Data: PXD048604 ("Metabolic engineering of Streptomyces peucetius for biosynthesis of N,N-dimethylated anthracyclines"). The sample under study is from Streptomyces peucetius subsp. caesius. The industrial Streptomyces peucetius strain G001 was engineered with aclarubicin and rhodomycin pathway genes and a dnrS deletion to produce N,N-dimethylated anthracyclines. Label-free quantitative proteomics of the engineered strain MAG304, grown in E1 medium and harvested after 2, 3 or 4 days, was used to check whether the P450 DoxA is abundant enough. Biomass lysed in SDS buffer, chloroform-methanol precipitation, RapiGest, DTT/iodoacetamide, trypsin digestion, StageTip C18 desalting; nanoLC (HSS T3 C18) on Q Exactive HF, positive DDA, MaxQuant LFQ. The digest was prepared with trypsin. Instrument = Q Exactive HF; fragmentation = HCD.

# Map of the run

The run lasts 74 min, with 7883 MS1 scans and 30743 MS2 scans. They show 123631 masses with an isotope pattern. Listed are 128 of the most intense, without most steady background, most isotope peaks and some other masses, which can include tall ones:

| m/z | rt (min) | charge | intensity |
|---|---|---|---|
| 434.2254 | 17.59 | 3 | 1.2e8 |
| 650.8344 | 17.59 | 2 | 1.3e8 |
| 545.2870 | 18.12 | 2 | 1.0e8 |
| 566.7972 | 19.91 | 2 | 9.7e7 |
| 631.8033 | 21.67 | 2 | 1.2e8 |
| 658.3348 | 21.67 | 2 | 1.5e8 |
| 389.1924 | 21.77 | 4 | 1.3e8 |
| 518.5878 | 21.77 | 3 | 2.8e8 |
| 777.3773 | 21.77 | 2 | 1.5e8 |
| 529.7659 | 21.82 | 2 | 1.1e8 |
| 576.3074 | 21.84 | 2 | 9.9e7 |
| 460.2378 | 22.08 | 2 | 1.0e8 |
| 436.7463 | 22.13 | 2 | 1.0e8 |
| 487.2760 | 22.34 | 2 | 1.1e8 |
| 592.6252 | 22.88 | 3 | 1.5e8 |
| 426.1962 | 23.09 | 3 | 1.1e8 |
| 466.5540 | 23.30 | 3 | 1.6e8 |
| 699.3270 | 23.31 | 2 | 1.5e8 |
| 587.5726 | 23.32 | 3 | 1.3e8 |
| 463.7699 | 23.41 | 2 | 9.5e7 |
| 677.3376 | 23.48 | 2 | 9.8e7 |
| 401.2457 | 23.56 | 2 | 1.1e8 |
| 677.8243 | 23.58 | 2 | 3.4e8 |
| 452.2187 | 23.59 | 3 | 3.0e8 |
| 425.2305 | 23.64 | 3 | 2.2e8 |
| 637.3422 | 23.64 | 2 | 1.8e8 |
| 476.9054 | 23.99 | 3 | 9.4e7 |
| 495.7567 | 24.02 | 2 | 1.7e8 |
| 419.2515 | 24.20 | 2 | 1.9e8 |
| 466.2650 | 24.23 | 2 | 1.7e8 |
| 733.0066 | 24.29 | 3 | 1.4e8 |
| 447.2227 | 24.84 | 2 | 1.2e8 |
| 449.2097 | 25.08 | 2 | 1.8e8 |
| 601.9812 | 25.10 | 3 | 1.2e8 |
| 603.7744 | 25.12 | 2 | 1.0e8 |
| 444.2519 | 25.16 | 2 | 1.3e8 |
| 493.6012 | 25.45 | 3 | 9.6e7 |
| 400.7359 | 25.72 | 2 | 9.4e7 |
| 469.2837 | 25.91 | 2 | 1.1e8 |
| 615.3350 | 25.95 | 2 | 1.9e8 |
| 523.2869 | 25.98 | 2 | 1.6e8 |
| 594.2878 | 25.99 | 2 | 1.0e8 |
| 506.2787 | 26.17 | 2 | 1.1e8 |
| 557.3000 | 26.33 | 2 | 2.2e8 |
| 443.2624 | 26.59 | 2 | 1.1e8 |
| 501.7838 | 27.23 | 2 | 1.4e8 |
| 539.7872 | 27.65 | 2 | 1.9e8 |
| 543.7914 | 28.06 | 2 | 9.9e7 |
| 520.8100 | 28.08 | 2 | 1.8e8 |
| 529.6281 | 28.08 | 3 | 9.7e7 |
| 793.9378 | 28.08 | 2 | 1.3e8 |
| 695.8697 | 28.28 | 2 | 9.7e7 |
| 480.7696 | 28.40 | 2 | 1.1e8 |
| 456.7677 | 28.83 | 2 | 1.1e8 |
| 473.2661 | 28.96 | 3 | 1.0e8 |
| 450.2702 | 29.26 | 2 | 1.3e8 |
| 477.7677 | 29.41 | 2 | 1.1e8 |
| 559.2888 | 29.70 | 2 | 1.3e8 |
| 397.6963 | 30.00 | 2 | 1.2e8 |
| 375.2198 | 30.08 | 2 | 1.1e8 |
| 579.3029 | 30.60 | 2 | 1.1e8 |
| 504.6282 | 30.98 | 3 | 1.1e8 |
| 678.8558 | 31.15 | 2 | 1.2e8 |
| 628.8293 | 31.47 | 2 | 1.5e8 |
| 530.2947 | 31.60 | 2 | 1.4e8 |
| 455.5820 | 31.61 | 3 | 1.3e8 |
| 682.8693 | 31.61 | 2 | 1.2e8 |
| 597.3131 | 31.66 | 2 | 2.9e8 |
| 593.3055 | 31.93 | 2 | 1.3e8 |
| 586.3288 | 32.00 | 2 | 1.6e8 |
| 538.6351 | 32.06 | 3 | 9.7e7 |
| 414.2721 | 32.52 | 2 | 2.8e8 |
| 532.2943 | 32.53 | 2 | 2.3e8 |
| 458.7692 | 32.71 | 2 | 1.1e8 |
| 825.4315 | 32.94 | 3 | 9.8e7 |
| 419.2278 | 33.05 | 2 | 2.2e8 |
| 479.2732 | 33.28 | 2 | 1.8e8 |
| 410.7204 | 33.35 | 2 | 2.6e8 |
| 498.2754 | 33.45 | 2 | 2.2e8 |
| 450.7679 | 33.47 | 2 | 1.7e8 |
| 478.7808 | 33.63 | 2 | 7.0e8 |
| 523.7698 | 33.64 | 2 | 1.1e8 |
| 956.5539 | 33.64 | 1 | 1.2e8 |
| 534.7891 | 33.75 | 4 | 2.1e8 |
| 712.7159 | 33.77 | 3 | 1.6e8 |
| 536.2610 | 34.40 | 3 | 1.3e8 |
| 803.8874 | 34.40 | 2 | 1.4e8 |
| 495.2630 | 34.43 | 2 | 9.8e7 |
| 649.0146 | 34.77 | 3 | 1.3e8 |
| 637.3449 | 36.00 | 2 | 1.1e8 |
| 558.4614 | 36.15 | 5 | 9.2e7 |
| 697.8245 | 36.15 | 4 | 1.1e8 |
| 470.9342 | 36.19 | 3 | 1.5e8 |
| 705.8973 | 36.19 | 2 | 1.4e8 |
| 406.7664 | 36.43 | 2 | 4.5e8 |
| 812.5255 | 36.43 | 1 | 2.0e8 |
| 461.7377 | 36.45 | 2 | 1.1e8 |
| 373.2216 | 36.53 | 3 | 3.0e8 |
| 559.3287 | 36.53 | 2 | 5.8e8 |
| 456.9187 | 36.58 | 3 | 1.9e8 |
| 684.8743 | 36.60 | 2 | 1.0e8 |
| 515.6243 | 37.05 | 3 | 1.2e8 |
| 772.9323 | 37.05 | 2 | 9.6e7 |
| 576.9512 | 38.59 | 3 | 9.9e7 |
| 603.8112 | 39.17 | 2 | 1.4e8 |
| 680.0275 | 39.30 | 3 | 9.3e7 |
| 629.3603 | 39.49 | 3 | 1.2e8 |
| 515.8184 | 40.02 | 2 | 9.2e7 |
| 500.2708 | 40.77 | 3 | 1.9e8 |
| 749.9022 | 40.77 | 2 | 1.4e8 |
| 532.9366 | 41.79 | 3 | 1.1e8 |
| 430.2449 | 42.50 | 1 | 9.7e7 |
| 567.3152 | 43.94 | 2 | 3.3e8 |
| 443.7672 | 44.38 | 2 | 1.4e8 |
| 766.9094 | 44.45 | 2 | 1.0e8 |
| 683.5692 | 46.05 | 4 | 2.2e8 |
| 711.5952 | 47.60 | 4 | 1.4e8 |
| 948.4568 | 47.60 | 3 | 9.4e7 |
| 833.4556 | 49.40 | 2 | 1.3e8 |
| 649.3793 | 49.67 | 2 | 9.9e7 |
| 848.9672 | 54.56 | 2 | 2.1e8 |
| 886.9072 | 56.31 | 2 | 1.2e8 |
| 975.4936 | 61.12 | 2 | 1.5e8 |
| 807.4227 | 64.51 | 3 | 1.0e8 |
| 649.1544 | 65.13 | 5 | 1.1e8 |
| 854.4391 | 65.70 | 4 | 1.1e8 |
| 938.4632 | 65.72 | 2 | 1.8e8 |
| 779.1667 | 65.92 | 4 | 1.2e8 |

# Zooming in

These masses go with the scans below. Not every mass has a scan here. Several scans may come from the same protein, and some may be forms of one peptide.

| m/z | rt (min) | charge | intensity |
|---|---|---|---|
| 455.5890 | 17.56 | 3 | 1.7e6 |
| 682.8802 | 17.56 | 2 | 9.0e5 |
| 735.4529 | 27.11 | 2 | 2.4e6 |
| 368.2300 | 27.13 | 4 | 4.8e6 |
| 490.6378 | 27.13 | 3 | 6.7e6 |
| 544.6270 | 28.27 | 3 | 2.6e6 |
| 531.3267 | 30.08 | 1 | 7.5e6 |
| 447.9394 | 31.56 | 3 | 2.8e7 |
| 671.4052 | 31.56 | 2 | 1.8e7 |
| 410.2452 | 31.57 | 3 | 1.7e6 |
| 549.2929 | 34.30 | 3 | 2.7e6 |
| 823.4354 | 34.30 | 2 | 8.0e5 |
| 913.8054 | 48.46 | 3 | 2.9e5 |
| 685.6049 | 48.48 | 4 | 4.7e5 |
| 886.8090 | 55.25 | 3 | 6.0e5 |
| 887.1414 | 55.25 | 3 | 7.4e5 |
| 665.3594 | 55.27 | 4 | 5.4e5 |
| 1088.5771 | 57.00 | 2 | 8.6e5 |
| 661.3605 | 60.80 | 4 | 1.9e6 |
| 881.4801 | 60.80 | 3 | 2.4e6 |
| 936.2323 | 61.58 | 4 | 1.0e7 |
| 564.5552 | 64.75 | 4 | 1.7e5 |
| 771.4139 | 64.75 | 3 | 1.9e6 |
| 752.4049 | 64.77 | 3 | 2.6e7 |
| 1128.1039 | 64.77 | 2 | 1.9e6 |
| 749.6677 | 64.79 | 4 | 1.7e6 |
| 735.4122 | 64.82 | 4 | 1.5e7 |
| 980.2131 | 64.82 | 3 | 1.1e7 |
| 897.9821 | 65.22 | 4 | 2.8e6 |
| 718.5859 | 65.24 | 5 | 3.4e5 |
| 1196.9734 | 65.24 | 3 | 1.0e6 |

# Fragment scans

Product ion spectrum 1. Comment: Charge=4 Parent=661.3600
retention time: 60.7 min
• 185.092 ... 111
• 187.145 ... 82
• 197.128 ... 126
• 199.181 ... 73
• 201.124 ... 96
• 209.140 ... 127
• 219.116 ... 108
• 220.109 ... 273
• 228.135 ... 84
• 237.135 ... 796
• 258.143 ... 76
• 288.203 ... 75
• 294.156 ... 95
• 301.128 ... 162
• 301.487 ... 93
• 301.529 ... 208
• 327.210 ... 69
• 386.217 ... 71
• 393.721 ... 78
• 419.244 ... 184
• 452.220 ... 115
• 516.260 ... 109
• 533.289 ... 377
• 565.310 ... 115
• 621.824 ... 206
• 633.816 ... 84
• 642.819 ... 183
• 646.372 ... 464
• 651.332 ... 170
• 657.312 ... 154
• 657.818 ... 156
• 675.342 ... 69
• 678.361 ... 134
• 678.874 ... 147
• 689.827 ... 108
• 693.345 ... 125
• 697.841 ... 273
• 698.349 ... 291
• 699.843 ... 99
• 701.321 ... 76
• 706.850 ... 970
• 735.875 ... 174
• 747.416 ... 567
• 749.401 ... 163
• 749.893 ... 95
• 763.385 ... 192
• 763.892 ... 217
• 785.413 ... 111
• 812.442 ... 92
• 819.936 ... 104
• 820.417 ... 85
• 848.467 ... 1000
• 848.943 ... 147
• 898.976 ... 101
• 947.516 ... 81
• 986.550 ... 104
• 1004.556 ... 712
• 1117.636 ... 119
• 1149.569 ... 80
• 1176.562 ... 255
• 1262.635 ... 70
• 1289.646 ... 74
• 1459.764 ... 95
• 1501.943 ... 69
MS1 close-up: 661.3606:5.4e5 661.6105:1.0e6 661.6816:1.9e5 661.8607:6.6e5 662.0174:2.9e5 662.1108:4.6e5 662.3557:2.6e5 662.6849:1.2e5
Fragment annotation:
- 288.20: y2
- 419.24: y3
- 533.29: y4
- 646.37: y5
- 747.42: y6
- 848.47: y7
- 1004.56: y9
- 1117.64: y10
- 237.14: b2
- 294.16: b3
- 452.22: b5
- 565.31: b6
- 642.82: b12²⁺
- 706.85: b13²⁺
- 763.39: b14²⁺
- 819.94: b15²⁺
- 516.26: y4-NH3
- 986.55: y9-H2O
- 633.82: b12-H2O²⁺
- 697.84: b13-H2O²⁺
- 209.14: a2
- 201.12: internal VT
- 228.14: internal LN
- 258.14: internal GVT
- 763.89: b14²⁺+i
Interpretation: VHGSALFERGETQILGVTTLNMLR
How sure: near certain, 99%
Protein: Polyribonucleotide nucleotidyltransferase (pnp, A0ABY6IDH1)

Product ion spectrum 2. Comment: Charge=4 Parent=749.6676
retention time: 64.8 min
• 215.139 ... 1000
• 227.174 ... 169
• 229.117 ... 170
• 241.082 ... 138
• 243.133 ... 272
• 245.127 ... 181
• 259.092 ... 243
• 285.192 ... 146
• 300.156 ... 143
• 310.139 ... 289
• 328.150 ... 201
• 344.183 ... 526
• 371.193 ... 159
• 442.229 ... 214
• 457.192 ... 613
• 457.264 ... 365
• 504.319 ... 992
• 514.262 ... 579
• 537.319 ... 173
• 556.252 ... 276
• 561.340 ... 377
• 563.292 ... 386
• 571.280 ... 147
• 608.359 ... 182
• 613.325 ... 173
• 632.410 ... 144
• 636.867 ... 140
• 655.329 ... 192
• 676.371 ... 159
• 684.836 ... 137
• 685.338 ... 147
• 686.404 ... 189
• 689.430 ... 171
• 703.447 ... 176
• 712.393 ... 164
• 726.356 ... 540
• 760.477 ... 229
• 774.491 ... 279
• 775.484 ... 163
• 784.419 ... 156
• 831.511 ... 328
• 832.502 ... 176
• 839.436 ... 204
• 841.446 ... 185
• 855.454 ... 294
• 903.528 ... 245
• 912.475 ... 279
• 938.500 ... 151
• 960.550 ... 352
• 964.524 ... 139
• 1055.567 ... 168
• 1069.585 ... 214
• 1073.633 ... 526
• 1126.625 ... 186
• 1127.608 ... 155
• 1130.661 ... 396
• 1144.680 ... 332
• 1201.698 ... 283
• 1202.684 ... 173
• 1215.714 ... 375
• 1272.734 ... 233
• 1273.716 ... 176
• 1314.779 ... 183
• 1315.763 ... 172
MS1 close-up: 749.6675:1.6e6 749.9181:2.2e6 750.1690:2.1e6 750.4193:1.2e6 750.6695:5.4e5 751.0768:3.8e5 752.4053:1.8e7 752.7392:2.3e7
Fragment annotation:
- 504.32: y4
- 632.41: y5
- 703.45: y6
- 774.49: y7
- 903.53: y8
- 1073.63: y10
- 537.32: y10²⁺
- 1144.68: y11
- 1215.71: y12
- 608.36: y12²⁺
- 1314.78: y13
- 215.14: b2
- 344.18: b3
- 457.26: b4
- 1055.57: b10
- 1126.63: b11
- 841.45: b16²⁺
- 300.16: internal GLE
- 310.14: internal PTE-H2O
- 328.15: internal PTE
- 371.19: internal AGLE
- 457.19: internal PTEE
- 655.33: internal PTEEVV
Interpretation: TIELVK[Carbamidomethyl]GGAEAPTEEVVAAGLEAAKPFIK
How sure: toss-up, 50%
Also possible: TIELVKGGAE[Carbamidomethyl]APTEEVVAAGLEAAKPFIK [long shot, 10%]; TIELVKGGAEAPTEEVVAAGLEAAK[Carbamidomethyl]PFIK [long shot, 5%]
These differ only in where the modification sits.
Protein: Polyribonucleotide nucleotidyltransferase (pnp, A0ABY6IDH1), if the peptide is right

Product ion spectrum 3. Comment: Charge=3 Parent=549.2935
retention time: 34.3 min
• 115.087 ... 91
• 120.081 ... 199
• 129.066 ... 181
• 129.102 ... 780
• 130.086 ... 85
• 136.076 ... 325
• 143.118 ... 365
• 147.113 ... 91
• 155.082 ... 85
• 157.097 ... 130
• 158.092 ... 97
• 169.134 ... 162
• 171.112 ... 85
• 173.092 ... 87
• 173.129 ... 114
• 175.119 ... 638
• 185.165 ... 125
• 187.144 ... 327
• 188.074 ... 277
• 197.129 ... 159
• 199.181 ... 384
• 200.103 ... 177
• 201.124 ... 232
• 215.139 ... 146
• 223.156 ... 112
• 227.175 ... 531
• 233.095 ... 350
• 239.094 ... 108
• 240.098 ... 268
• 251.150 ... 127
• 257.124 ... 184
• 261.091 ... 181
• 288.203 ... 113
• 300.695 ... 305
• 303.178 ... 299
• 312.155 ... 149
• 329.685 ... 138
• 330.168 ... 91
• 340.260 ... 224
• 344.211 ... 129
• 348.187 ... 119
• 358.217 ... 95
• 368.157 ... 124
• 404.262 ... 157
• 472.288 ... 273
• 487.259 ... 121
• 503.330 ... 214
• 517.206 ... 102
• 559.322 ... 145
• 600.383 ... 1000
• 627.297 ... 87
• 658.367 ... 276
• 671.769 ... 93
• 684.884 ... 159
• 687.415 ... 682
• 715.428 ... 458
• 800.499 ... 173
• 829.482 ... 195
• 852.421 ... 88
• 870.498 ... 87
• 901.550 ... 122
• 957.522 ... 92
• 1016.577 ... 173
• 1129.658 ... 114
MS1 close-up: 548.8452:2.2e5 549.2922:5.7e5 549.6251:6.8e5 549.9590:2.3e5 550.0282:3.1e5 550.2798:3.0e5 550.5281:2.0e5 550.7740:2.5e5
Fragment annotation:
- 147.11: y1
- 404.26: y3
- 503.33: y4
- 600.38: y5
- 300.70: y5²⁺
- 687.42: y6
- 344.21: y6²⁺
- 800.50: y7
- 901.55: y8
- 1016.58: y9
- 1129.66: y10
- 261.09: b2
- 517.21: b4
- 129.10: y1-H2O
- 130.09: y1-NH3
- 684.88: y12-NH3²⁺
- 233.10: a2
- 312.16: internal LDT-H2O
- 330.17: internal LDT
Interpretation: MEQQLDTLSPVTRK
How sure: near certain, 99%
Protein: Polyribonucleotide nucleotidyltransferase (pnp, A0ABY6IDH1)

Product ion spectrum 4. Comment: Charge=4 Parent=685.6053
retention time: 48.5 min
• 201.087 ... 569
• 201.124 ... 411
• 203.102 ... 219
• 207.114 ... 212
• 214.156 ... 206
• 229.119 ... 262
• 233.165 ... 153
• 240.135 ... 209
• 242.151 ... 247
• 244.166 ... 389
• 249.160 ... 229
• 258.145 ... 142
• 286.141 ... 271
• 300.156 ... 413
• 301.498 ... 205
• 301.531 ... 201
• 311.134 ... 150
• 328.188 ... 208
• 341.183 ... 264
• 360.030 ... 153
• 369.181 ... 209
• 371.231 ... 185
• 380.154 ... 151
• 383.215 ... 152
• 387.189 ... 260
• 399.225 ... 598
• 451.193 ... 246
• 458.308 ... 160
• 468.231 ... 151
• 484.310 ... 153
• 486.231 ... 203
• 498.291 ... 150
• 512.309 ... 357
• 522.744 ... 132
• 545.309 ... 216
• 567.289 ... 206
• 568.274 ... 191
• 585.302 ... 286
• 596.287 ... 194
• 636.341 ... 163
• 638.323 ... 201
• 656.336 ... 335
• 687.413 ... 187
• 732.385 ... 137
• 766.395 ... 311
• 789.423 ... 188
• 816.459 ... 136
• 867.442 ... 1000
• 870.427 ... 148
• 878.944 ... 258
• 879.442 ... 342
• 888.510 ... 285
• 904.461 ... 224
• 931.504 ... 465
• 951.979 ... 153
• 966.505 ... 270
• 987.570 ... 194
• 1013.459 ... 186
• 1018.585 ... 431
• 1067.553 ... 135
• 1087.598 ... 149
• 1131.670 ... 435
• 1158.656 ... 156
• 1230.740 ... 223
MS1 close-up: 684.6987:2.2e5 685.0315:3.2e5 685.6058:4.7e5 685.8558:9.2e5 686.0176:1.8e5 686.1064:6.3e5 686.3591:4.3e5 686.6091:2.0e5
Fragment annotation:
- 244.17: y2
- 1018.59: y10
- 1131.67: y11
- 1230.74: y12
- 789.42: y15²⁺
- 904.46: y17²⁺
- 486.23: b6
- 585.30: b7
- 656.34: b8
- 371.23: y7-H2O²⁺
- 951.98: y18-H2O²⁺
- 311.13: b4-NH3
- 567.29: b7-H2O
- 568.27: b7-NH3
- 638.32: b8-H2O
- 240.14: internal SAV-H2O
- 242.15: internal AVA
- 258.15: internal SAV
Interpretation: QAAGSAVAYLDDDTMVLSATTASKKPK
How sure: very likely, 90%
Protein: Polyribonucleotide nucleotidyltransferase (pnp, A0ABY6IDH1)

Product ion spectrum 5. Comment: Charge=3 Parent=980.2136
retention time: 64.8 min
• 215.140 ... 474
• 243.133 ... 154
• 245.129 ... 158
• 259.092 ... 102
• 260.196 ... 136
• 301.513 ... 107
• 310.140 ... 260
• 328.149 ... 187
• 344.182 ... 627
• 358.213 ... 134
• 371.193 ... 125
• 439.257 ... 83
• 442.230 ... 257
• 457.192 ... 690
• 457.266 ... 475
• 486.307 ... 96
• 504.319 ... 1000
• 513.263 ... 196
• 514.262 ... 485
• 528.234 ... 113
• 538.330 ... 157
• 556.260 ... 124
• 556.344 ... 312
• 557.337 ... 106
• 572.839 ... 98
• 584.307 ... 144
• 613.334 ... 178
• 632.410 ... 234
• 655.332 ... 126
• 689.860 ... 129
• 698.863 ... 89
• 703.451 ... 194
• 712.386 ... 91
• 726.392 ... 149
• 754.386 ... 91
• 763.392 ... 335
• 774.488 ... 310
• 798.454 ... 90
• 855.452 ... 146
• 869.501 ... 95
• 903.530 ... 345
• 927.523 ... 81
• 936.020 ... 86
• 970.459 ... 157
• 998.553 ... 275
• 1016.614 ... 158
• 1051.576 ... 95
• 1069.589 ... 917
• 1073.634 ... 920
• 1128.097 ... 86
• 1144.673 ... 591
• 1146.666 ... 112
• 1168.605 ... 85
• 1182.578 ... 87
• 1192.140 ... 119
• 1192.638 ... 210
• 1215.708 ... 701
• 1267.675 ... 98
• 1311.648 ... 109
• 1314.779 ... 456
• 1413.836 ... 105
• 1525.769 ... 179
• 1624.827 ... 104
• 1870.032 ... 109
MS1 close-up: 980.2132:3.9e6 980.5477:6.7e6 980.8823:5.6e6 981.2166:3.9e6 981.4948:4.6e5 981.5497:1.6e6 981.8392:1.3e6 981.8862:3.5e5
Fragment annotation:
- 260.20: y2
- 504.32: y4
- 632.41: y5
- 703.45: y6
- 774.49: y7
- 903.53: y8
- 1016.61: y9
- 1073.63: y10
- 1144.67: y11
- 572.84: y11²⁺
- 1215.71: y12
- 1314.78: y13
- 1413.84: y14
- 1870.03: y18
- 1128.10: y23²⁺
- 1192.14: y24²⁺
- 215.14: b2
- 344.18: b3
- 457.27: b4
- 869.50: b9
- 998.55: b10
- 1069.59: b11
- 698.86: b14²⁺
- 1525.77: b15
- 763.39: b15²⁺
- 1624.83: b16
- 486.31: y4-H2O
- 439.26: b4-H2O
- 1051.58: b11-H2O
- 689.86: b14-H2O²⁺
- 754.39: b15-H2O²⁺
- 243.13: internal IE
- 245.13: internal PF
- 259.09: internal EE
- 310.14: internal PTE-H2O
- 328.15: internal PTE
- 358.21: internal PFI
- 371.19: internal AGLE
- 457.19: internal PTEE
- 556.26: internal PTEEV
- 655.33: internal PTEEVV
- 1192.64: y24²⁺+i
Interpretation: TIELVKGGAEAPTEEVVAAGLEAAKPFIK
How sure: near certain, 99%
Protein: Polyribonucleotide nucleotidyltransferase (pnp, A0ABY6IDH1)

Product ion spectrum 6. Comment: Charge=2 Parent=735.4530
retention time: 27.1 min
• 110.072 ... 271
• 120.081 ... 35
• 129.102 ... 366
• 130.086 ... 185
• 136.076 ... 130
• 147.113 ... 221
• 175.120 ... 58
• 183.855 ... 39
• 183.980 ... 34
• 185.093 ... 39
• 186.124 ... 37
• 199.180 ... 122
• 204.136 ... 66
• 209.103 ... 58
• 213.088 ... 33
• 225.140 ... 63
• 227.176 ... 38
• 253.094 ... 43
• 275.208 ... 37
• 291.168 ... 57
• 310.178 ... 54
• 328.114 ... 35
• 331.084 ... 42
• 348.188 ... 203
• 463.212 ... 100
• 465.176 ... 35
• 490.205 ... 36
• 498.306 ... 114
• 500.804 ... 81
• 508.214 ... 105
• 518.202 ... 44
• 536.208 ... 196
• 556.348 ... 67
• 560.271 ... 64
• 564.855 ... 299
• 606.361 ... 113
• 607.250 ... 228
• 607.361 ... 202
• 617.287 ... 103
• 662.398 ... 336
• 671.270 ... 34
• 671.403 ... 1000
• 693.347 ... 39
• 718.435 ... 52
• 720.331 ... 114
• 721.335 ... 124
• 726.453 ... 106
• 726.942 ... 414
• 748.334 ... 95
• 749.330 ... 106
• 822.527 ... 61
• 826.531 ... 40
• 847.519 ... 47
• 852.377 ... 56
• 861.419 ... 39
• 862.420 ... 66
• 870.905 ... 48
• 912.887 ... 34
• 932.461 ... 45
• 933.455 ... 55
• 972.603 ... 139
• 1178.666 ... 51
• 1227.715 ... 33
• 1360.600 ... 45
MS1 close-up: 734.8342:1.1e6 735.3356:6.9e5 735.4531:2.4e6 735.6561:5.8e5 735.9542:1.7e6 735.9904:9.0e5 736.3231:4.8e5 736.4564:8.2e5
Fragment annotation:
- 147.11: y1
- 275.21: y2
- 606.36: y5
- 972.60: y8
- 564.86: y9²⁺
- 227.18: b2
- 498.31: b4
- 662.40: b11²⁺
- 129.10: y1-H2O
- 130.09: y1-NH3
- 556.35: y9-NH3²⁺
- 847.52: b7-NH3
- 1178.67: b10-NH3
- 199.18: a2
- 726.45: precursor-H2O²⁺
- 726.94: precursor-NH3²⁺
- 120.08: immonium F
Interpretation: LIDRPLRPSFKK
How sure: very likely, 95%
Protein: Polyribonucleotide nucleotidyltransferase (pnp, A0ABY6IDH1)

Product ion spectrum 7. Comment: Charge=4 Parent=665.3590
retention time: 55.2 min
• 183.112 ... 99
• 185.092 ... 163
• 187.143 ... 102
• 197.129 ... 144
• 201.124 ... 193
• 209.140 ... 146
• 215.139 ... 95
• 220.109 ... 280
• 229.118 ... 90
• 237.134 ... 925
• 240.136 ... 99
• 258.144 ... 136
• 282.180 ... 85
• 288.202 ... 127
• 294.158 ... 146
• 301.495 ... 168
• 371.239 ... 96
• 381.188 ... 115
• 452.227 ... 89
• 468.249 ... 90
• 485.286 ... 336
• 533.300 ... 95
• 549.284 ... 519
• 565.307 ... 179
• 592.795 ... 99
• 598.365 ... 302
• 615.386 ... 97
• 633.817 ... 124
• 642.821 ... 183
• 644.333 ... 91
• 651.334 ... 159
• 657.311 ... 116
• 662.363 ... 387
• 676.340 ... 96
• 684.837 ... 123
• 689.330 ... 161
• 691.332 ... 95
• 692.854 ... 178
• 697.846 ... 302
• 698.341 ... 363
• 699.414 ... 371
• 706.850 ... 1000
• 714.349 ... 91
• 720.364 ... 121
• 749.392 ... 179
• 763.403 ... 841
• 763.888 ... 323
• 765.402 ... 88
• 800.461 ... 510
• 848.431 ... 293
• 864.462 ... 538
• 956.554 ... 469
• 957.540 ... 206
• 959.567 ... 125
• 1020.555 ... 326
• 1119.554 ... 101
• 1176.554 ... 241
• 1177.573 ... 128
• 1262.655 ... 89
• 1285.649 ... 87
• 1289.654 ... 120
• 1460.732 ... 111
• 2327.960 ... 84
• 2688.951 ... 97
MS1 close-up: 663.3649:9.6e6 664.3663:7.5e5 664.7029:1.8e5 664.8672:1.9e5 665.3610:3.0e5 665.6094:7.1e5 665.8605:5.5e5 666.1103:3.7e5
Relative to scan 1, this peptide measures about 16.00 Da heavier. Recurring here: scan 1's b2, b3, b5, b6, b12²⁺, b13²⁺ and y2. Shifted by that mass: that scan's y4 to 549.28, y5 to 662.36, y6 to 763.40, y7 to 864.46, y9 to 1020.56.
Fragment annotation:
- 288.20: y2
- 549.28: y4
- 662.36: y5
- 763.40: y6
- 864.46: y7
- 1020.56: y9
- 237.13: b2
- 294.16: b3
- 381.19: b4
- 452.23: b5
- 565.31: b6
- 642.82: b12²⁺
- 706.85: b13²⁺
- 848.43: b16²⁺
- 371.24: y3-CH4SO
- 485.29: y4-CH4SO
- 598.37: y5-CH4SO
- 699.41: y6-CH4SO
- 800.46: y7-CH4SO
- 956.55: y9-CH4SO
- 633.82: b12-H2O²⁺
- 697.85: b13-H2O²⁺
- 698.34: b13-NH3²⁺
- 1177.57: b22-NH3²⁺
- 209.14: a2
- 183.11: internal VT-H2O
- 187.14: internal TL-CO
- 197.13: internal TL-H2O
- 201.12: internal VT
- 215.14: internal TL
- 240.14: internal GVT-H2O
- 258.14: internal GVT
Interpretation: VHGSALFERGETQILGVTTLNM[Oxidation]LR
How sure: near certain, 99%
Protein: Polyribonucleotide nucleotidyltransferase (pnp, A0ABY6IDH1)

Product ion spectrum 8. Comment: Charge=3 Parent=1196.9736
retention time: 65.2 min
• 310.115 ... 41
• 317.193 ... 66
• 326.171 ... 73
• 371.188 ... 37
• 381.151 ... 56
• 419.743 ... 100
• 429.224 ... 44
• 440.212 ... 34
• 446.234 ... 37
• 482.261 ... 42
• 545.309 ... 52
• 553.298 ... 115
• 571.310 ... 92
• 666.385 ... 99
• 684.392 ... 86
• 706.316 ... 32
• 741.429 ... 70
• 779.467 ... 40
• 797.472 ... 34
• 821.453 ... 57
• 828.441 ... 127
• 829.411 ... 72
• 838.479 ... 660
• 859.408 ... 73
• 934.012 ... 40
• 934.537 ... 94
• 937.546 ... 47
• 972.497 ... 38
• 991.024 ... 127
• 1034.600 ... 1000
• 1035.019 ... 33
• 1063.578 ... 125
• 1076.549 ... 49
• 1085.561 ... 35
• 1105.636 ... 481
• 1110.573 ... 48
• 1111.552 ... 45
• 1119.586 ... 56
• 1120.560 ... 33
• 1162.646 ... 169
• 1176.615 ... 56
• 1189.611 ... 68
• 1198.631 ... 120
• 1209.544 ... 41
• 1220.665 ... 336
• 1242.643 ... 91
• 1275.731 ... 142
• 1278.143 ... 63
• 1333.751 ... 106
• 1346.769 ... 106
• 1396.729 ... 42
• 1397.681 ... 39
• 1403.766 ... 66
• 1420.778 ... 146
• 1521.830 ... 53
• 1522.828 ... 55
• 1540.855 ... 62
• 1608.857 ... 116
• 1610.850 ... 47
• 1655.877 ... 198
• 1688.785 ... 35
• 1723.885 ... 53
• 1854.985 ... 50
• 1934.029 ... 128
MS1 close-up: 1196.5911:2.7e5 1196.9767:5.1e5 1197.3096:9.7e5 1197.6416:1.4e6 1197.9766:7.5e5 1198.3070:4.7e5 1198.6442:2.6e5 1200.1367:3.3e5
Fragment annotation:
- 317.19: y3
- 446.23: y4
- 545.31: y5
- 741.43: y7
- 838.48: y8
- 419.74: y8²⁺
- 937.55: y9
- 1034.60: y10
- 1105.64: y11
- 1220.67: y12
- 1333.75: y13
- 1420.78: y14
- 1521.83: y15
- 1608.86: y16
- 1723.89: y17
- 1934.03: y19
- 1396.73: y27²⁺
- 571.31: b6
- 684.39: b7
- 797.47: b8
- 934.54: b9
- 1063.58: b10
- 1162.65: b11
- 1275.73: b12
- 1346.77: b13
- 1540.86: b15
- 1655.88: b16
- 828.44: b16²⁺
- 991.02: b19²⁺
- 1242.64: b24²⁺
- 1278.14: b25²⁺
- 821.45: y8-NH3
- 482.26: b5-H2O
- 553.30: b6-H2O
- 666.39: b7-H2O
- 779.47: b8-H2O
- 310.12: internal GHD
- 326.17: internal DPL
- 381.15: internal AGHD
- 1522.83: y15+i
Interpretation: TVLDAALLHEVIAGHDPLDSTSIDAPVPPVVEAAR
How sure: near certain, 99%

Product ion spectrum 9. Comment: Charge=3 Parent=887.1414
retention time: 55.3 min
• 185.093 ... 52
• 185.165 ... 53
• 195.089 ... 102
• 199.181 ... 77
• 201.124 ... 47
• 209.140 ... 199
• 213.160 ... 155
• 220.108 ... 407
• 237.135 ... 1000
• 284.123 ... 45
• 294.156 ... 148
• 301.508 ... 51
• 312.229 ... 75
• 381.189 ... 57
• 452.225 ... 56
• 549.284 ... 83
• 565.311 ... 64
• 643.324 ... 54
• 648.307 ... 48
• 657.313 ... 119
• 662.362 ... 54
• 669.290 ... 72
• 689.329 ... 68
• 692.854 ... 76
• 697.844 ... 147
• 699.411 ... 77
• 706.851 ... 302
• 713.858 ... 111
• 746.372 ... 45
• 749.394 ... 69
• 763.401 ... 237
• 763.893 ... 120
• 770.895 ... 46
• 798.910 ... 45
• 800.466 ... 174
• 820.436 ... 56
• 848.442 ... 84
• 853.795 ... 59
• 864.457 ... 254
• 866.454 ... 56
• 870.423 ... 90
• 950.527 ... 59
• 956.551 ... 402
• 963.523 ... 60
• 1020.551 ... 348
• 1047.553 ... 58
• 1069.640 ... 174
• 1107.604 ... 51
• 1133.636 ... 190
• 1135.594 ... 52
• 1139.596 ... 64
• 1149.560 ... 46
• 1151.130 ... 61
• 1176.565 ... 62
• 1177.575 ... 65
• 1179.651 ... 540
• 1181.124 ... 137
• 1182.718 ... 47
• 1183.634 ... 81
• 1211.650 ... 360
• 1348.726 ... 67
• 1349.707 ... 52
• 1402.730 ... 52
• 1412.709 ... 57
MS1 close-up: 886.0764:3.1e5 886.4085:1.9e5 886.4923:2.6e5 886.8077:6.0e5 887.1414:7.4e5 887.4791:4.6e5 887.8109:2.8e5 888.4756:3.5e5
Fragment annotation:
- 549.28: y4
- 662.36: y5
- 763.40: y6
- 864.46: y7
- 963.52: y8
- 1020.55: y9
- 1133.64: y10
- 1047.55: y18²⁺
- 1139.60: y20²⁺
- 1211.65: y22²⁺
- 237.14: b2
- 294.16: b3
- 381.19: b4
- 452.23: b5
- 565.31: b6
- 1412.71: b13
- 706.85: b13²⁺
- 848.44: b16²⁺
- 699.41: y6-CH4SO
- 746.37: y6-NH3
- 800.47: y7-CH4SO
- 956.55: y9-CH4SO
- 1069.64: y10-CH4SO
- 1182.72: y11-CH4SO
- 697.84: b13-H2O²⁺
- 1177.58: b22-NH3²⁺
- 209.14: a2
- 195.09: internal HG
- 201.12: internal VT
Interpretation: VHGSALFERGETQILGVTTLNM[Oxidation]LR selected as M+1
How sure: near certain, 99%
Protein: Polyribonucleotide nucleotidyltransferase (pnp, A0ABY6IDH1)

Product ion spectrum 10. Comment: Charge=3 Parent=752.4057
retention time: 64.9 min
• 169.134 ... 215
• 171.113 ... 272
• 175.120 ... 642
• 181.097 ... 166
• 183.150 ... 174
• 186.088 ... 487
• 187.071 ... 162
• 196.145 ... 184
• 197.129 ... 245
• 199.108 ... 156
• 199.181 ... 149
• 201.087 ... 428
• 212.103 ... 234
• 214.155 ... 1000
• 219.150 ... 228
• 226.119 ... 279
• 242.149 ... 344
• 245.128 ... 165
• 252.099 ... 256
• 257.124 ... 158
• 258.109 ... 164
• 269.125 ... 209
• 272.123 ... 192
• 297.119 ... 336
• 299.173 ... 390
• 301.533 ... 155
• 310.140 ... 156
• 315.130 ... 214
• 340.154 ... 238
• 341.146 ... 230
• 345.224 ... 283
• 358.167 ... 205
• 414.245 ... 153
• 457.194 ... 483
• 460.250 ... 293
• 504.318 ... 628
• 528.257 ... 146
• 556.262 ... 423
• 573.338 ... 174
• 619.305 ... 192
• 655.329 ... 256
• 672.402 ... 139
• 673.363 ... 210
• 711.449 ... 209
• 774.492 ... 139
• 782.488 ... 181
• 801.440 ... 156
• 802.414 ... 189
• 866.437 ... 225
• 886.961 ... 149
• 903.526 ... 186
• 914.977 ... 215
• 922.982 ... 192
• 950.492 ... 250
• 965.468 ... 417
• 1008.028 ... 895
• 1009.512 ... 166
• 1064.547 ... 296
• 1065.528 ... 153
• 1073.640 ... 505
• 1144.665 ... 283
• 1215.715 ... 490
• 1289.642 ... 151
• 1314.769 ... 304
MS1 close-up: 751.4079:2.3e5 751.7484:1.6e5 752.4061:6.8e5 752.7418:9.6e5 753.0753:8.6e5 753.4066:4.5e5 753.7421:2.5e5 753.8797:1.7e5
Against scan 5, the neutral mass is about 683.42 Da lighter. Shared peaks include scan 5's y4, y7, y8, y10, y11, y12 and y13. Moved by the same mass: that scan's b10 to 315.13 (b4 here).
Fragment annotation:
- 504.32: y4
- 774.49: y7
- 903.53: y8
- 1073.64: y10
- 1144.67: y11
- 1215.72: y12
- 1314.77: y13
- 186.09: b3
- 315.13: b4
- 297.12: b4-H2O
- 242.15: internal VAA
- 258.11: internal GAE
- 272.12: internal AEA
- 299.17: internal VAAG
- 457.19: internal PTEE
- 556.26: internal PTEEV
- 655.33: internal PTEEVV
Interpretation: GGAEAPTEEVVAAGLEAAKPFIK
How sure: very likely, 90%
Protein: Polyribonucleotide nucleotidyltransferase (pnp, A0ABY6IDH1)

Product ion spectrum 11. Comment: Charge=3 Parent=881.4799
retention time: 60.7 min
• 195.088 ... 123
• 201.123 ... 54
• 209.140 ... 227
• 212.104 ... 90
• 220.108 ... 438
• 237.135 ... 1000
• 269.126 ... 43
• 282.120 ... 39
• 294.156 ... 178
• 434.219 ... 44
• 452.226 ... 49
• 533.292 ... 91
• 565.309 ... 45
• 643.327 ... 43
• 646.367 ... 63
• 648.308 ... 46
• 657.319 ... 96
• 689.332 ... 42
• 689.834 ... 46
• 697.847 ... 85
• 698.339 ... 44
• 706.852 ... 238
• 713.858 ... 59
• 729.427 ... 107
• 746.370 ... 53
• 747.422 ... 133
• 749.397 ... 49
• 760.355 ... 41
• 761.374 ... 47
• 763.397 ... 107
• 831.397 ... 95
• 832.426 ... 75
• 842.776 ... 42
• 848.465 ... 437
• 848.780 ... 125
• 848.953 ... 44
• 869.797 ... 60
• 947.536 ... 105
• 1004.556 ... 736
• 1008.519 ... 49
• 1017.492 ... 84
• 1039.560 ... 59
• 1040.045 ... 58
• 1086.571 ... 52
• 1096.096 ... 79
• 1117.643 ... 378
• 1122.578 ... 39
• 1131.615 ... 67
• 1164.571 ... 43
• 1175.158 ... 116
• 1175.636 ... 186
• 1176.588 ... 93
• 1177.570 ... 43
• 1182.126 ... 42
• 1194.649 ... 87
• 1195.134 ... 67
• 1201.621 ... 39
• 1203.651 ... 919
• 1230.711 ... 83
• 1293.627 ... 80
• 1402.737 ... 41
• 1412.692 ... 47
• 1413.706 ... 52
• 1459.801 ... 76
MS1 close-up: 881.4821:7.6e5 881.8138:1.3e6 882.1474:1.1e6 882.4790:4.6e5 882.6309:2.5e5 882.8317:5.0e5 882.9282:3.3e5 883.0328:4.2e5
The same neutral mass as scan 1, at another charge and at about the same time. The peaks in common include that scan's b13²⁺, b14²⁺, y4, y5, y6, y7, y9 and y10.
Fragment annotation:
- 533.29: y4
- 646.37: y5
- 747.42: y6
- 848.47: y7
- 947.54: y8
- 1004.56: y9
- 1117.64: y10
- 1230.71: y11
- 1039.56: y18²⁺
- 1096.10: y19²⁺
- 1131.62: y20²⁺
- 1203.65: y22²⁺
- 237.14: b2
- 294.16: b3
- 452.23: b5
- 565.31: b6
- 1412.69: b13
- 706.85: b13²⁺
- 763.40: b14²⁺
- 1194.65: y22-H2O²⁺
- 1195.13: y22-NH3²⁺
- 434.22: b5-H2O
- 697.85: b13-H2O²⁺
- 698.34: b13-NH3²⁺
- 209.14: a2
- 195.09: internal HG
- 201.12: internal VT
- 282.12: internal HGS
- 1413.71: b13+i
Interpretation: VHGSALFERGETQILGVTTLNMLR
How sure: near certain, 99%
Protein: Polyribonucleotide nucleotidyltransferase (pnp, A0ABY6IDH1)

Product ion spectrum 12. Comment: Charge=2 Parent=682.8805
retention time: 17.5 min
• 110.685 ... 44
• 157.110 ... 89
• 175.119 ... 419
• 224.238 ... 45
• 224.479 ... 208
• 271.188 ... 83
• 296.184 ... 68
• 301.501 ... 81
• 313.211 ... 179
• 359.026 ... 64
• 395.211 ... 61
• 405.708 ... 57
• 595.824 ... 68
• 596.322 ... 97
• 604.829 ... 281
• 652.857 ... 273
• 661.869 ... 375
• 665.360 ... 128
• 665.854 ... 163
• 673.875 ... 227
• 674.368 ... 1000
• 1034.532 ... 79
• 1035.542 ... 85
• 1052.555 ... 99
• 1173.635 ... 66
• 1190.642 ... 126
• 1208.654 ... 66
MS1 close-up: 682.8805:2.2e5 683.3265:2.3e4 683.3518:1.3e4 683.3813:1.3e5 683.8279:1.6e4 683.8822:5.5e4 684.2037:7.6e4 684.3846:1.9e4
Fragment annotation:
- 175.12: y1
- 1052.56: y10
- 1208.65: y11
- 604.83: y11²⁺
- 313.21: b2
- 1190.64: b11
- 595.82: b11²⁺
- 157.11: y1-H2O
- 1034.53: y10-H2O
- 596.32: y11-NH3²⁺
- 296.18: b2-NH3
- 395.21: b7-NH3²⁺
- 673.88: precursor-H2O²⁺
- 674.37: precursor-NH3²⁺
- 1035.54: y10-H2O+i
Interpretation: RREIGHGALAER
How sure: very likely, 90%
Protein: Polyribonucleotide nucleotidyltransferase (pnp, A0ABY6IDH1)

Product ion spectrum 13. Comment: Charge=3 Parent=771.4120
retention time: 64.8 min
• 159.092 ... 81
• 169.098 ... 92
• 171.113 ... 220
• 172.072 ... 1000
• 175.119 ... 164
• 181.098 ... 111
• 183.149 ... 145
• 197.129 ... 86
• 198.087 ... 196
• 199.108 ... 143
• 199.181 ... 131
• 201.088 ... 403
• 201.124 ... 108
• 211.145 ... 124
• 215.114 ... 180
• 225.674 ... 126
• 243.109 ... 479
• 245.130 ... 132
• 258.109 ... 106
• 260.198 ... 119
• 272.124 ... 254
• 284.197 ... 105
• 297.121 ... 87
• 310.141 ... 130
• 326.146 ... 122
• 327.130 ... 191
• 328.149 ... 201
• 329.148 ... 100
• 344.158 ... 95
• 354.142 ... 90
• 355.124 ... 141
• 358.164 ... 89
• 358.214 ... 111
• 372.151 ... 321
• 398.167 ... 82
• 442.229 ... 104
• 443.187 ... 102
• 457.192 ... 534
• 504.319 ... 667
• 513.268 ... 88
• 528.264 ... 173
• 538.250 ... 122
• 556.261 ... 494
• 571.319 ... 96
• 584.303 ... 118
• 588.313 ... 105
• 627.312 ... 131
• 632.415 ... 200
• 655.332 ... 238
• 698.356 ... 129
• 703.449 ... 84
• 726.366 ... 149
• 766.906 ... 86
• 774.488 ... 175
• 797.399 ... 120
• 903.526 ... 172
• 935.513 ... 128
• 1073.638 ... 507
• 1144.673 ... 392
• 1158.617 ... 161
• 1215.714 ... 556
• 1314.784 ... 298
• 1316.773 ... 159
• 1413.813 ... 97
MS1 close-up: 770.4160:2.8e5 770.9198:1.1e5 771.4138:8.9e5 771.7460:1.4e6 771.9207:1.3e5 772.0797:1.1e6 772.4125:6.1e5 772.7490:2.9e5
Compared with scan 10, the neutral mass is about 57.02 Da heavier. The peaks in common include that scan's y4, y7, y8, y10, y11, y12 and y13. Moved by the same mass: that scan's b3 to 243.11, b4 to 372.15.
Fragment annotation:
- 260.20: y2
- 504.32: y4
- 632.42: y5
- 703.45: y6
- 774.49: y7
- 903.53: y8
- 1073.64: y10
- 1144.67: y11
- 1215.71: y12
- 1314.78: y13
- 935.51: y18²⁺
- 172.07: b2
- 243.11: b3
- 372.15: b4
- 443.19: b5
- 354.14: b4-H2O
- 215.11: a3
- 344.16: a4
- 169.10: internal AP
- 171.11: internal VA
- 181.10: internal PT-H2O
- 199.11: internal PT
- 201.09: internal AE
- 245.13: internal PF
- 258.11: internal GAE
- 272.12: internal AEA
- 310.14: internal PTE-H2O
- 328.15: internal PTE
- 329.15: internal GAEA
- 358.16: internal EEV
- 358.21: internal PFI
- 457.19: internal PTEE
- 556.26: internal PTEEV
- 655.33: internal PTEEVV
Interpretation: [Carbamidomethyl]-GGAEAPTEEVVAAGLEAAKPFIK
How sure: likely, 65%
Protein: Polyribonucleotide nucleotidyltransferase (pnp, A0ABY6IDH1), if the peptide is right

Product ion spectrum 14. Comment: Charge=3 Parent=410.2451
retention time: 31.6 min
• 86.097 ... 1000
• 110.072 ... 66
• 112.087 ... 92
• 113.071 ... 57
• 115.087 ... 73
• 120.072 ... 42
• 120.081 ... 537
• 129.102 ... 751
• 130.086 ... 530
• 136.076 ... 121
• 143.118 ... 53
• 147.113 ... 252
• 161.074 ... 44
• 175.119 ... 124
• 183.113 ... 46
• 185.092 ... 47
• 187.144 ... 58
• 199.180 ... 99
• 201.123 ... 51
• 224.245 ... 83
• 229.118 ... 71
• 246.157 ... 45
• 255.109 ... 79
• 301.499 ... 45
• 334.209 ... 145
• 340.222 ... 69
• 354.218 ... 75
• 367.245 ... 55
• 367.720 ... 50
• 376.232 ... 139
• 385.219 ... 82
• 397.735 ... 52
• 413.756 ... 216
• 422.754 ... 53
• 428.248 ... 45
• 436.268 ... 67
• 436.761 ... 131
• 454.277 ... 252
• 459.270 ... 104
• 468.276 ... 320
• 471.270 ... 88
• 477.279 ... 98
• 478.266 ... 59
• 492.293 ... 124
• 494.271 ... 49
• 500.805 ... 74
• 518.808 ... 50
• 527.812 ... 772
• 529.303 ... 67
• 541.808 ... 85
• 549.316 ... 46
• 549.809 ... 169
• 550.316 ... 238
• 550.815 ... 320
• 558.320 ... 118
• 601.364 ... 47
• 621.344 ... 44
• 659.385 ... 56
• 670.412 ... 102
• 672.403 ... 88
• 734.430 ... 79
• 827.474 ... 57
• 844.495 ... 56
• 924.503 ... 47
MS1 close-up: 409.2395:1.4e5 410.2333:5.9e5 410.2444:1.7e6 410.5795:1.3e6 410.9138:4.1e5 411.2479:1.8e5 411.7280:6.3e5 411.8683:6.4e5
Fragment annotation:
- 147.11: y1
- 478.27: y4
- 422.75: y7²⁺
- 500.81: y8²⁺
- 334.21: y8³⁺
- 558.32: y9²⁺
- 229.12: b2
- 385.22: b3
- 376.23: b6²⁺
- 468.28: b8²⁺
- 541.81: b9²⁺
- 129.10: y1-H2O
- 130.09: y1-NH3
- 827.47: y7-NH3
- 492.29: y8-NH3²⁺
- 549.32: y9-H2O²⁺
- 549.81: y9-NH3²⁺
- 734.43: b6-NH3
- 367.72: b6-NH3²⁺
- 459.27: b8-H2O²⁺
- 201.12: a2
- 185.09: internal PS
- 367.25: internal RPL
- 454.28: internal LRPS
- 86.10: immonium L/I
- 112.09: immonium R-NH3
- 120.08: immonium F
Interpretation: IDRPLRPSFK
How sure: near certain, 99%
Protein: Polyribonucleotide nucleotidyltransferase (pnp, A0ABY6IDH1)

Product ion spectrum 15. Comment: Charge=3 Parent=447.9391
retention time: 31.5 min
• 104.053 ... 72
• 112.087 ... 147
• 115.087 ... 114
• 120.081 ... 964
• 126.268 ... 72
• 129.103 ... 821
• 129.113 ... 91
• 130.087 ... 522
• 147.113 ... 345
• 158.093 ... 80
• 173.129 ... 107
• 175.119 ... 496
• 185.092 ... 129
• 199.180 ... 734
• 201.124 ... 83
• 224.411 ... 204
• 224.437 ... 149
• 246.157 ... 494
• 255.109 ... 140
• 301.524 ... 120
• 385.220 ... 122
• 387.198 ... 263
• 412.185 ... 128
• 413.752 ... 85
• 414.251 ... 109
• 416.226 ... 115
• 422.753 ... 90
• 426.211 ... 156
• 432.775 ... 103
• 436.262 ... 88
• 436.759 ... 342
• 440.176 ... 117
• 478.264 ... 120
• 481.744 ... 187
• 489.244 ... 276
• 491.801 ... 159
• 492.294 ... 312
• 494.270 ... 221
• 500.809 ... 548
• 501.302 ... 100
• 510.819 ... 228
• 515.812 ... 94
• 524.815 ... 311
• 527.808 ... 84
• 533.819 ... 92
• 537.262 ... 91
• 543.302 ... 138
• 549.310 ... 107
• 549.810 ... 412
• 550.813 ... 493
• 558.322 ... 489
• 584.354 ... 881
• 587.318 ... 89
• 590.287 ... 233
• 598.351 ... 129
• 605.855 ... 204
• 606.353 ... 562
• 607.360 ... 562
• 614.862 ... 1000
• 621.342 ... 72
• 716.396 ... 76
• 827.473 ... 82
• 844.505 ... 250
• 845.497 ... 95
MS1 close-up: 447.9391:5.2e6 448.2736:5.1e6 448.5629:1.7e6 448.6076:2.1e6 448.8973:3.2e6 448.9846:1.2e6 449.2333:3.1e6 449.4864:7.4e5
Relative to scan 14, the neutral mass is about 113.08 Da heavier. The two peak together, so the shorter may have broken off the longer in the ion source. Shared peaks include that scan's y1, y4, y7²⁺, y8²⁺ and y9²⁺. Moved by the same mass, divided by the ion's charge: scan 14's b6²⁺ to 432.78 (b7²⁺ here), b8²⁺ to 524.82 (b9²⁺ here), b9²⁺ to 598.35 (b10²⁺ here).
Fragment annotation:
- 147.11: y1
- 478.26: y4
- 844.51: y7
- 422.75: y7²⁺
- 500.81: y8²⁺
- 558.32: y9²⁺
- 614.86: y10²⁺
- 432.78: b7²⁺
- 524.82: b9²⁺
- 598.35: b10²⁺
- 129.10: y1-H2O
- 130.09: y1-NH3
- 827.47: y7-NH3
- 413.75: y7-H2O²⁺
- 491.80: y8-H2O²⁺
- 492.29: y8-NH3²⁺
- 549.31: y9-H2O²⁺
- 549.81: y9-NH3²⁺
- 605.86: y10-H2O²⁺
- 606.35: y10-NH3²⁺
- 515.81: b9-H2O²⁺
- 199.18: a2
- 185.09: internal PS
- 385.22: internal IDR
- 112.09: immonium R-NH3
- 120.08: immonium F
- 129.11: immonium R
Interpretation: LIDRPLRPSFK
How sure: near certain, 99%
Protein: Polyribonucleotide nucleotidyltransferase (pnp, A0ABY6IDH1)

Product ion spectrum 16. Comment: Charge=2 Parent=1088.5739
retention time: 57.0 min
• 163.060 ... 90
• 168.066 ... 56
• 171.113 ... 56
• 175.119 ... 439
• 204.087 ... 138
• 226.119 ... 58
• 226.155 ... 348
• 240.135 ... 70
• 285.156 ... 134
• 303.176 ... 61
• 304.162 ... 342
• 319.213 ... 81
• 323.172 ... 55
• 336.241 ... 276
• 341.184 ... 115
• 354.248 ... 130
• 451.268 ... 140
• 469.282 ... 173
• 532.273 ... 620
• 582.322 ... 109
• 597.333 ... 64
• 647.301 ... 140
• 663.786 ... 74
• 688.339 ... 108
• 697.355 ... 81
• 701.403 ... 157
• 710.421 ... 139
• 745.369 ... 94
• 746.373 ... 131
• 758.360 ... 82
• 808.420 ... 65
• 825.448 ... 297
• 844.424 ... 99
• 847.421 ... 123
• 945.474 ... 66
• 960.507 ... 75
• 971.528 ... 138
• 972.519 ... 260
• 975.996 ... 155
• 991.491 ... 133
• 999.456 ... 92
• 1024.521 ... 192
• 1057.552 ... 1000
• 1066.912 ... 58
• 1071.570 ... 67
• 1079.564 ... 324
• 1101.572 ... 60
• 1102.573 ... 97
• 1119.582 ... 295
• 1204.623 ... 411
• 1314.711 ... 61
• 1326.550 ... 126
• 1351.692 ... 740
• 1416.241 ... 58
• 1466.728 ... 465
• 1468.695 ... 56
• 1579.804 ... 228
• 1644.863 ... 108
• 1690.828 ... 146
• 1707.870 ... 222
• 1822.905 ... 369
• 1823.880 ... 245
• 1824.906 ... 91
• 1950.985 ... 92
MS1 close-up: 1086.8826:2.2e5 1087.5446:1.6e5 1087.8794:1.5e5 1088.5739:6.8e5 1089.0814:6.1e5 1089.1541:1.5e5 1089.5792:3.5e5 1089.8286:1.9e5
Fragment annotation:
- 175.12: y1
- 304.16: y2
- 532.27: y4
- 647.30: y5
- 746.37: y6
- 847.42: y7
- 960.51: y8
- 1057.55: y9
- 1204.62: y10
- 1351.69: y11
- 1466.73: y12
- 1579.80: y13
- 1707.87: y14
- 1822.91: y15
- 1950.99: y16
- 976.00: y16²⁺
- 1024.52: y17²⁺
- 226.16: b2
- 354.25: b3
- 469.28: b4
- 597.33: b5
- 710.42: b6
- 825.45: b7
- 972.52: b8
- 1119.58: b9
- 1644.86: b14
- 1690.83: y14-NH3
- 336.24: b3-H2O
- 451.27: b4-H2O
- 808.42: b7-NH3
- 1101.57: b9-H2O
- 1079.56: precursor-H2O²⁺
- 341.18: internal PKD
- 582.32: internal PKDQL
- 697.36: internal PKDQLD
Interpretation: KPKDQLDFFPLTVDVEER
How sure: near certain, 99%
Protein: Polyribonucleotide nucleotidyltransferase (pnp, A0ABY6IDH1)

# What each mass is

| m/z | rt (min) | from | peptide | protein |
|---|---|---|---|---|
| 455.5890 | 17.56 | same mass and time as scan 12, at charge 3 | RREIGHGALAER | pnp |
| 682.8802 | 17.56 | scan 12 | RREIGHGALAER | pnp |
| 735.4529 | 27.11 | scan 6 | LIDRPLRPSFKK | pnp |
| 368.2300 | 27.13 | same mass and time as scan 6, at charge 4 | LIDRPLRPSFKK | pnp |
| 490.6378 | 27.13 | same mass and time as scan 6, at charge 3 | LIDRPLRPSFKK | pnp |
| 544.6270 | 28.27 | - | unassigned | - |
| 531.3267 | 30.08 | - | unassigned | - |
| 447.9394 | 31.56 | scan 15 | LIDRPLRPSFK | pnp |
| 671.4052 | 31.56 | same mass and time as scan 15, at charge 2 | LIDRPLRPSFK | pnp |
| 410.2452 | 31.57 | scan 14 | IDRPLRPSFK | pnp |
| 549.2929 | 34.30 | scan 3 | MEQQLDTLSPVTRK | pnp |
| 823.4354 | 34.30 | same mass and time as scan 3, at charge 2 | MEQQLDTLSPVTRK | pnp |
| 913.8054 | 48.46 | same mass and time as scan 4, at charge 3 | QAAGSAVAYLDDDTMVLSATTASKKPK | pnp |
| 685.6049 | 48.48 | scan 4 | QAAGSAVAYLDDDTMVLSATTASKKPK | pnp |
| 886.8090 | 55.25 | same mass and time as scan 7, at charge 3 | VHGSALFERGETQILGVTTLNM[Oxidation]LR | pnp |
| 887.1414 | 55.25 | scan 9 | VHGSALFERGETQILGVTTLNM[Oxidation]LR selected as M+1 | pnp |
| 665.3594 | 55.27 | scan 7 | VHGSALFERGETQILGVTTLNM[Oxidation]LR | pnp |
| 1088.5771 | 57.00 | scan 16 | KPKDQLDFFPLTVDVEER | pnp |
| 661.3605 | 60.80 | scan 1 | VHGSALFERGETQILGVTTLNMLR | pnp |
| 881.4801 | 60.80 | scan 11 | VHGSALFERGETQILGVTTLNMLR | pnp |
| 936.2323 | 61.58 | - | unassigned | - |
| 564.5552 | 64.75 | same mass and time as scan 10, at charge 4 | GGAEAPTEEVVAAGLEAAKPFIK | pnp |
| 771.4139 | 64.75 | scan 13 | [Carbamidomethyl]-GGAEAPTEEVVAAGLEAAKPFIK (uncertain) | pnp, if the peptide is right |
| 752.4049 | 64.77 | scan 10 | GGAEAPTEEVVAAGLEAAKPFIK | pnp |
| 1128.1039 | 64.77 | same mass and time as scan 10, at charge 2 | GGAEAPTEEVVAAGLEAAKPFIK | pnp |
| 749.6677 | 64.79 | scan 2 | TIELVK[Carbamidomethyl]GGAEAPTEEVVAAGLEAAKPFIK (only a guess) | pnp, if the peptide is right |
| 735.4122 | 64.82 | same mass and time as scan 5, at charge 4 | TIELVKGGAEAPTEEVVAAGLEAAKPFIK | pnp |
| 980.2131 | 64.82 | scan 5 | TIELVKGGAEAPTEEVVAAGLEAAKPFIK | pnp |
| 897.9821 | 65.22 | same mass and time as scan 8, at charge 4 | TVLDAALLHEVIAGHDPLDSTSIDAPVPPVVEAAR | - |
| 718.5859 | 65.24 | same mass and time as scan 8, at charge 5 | TVLDAALLHEVIAGHDPLDSTSIDAPVPPVVEAAR | - |
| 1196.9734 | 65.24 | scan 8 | TVLDAALLHEVIAGHDPLDSTSIDAPVPPVVEAAR | - |

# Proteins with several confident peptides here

- Scans 1, 3, 4, 5, 6, 7, 9, 10, 11, 12, 14, 15 and 16: 10 peptides of Polyribonucleotide nucleotidyltransferase (pnp, A0ABY6IDH1). These scans cover residues 32-73, 101-112, 209-237, 361-398 and 422-433 of its 738 residues. Scans 2 and 13 may belong here too.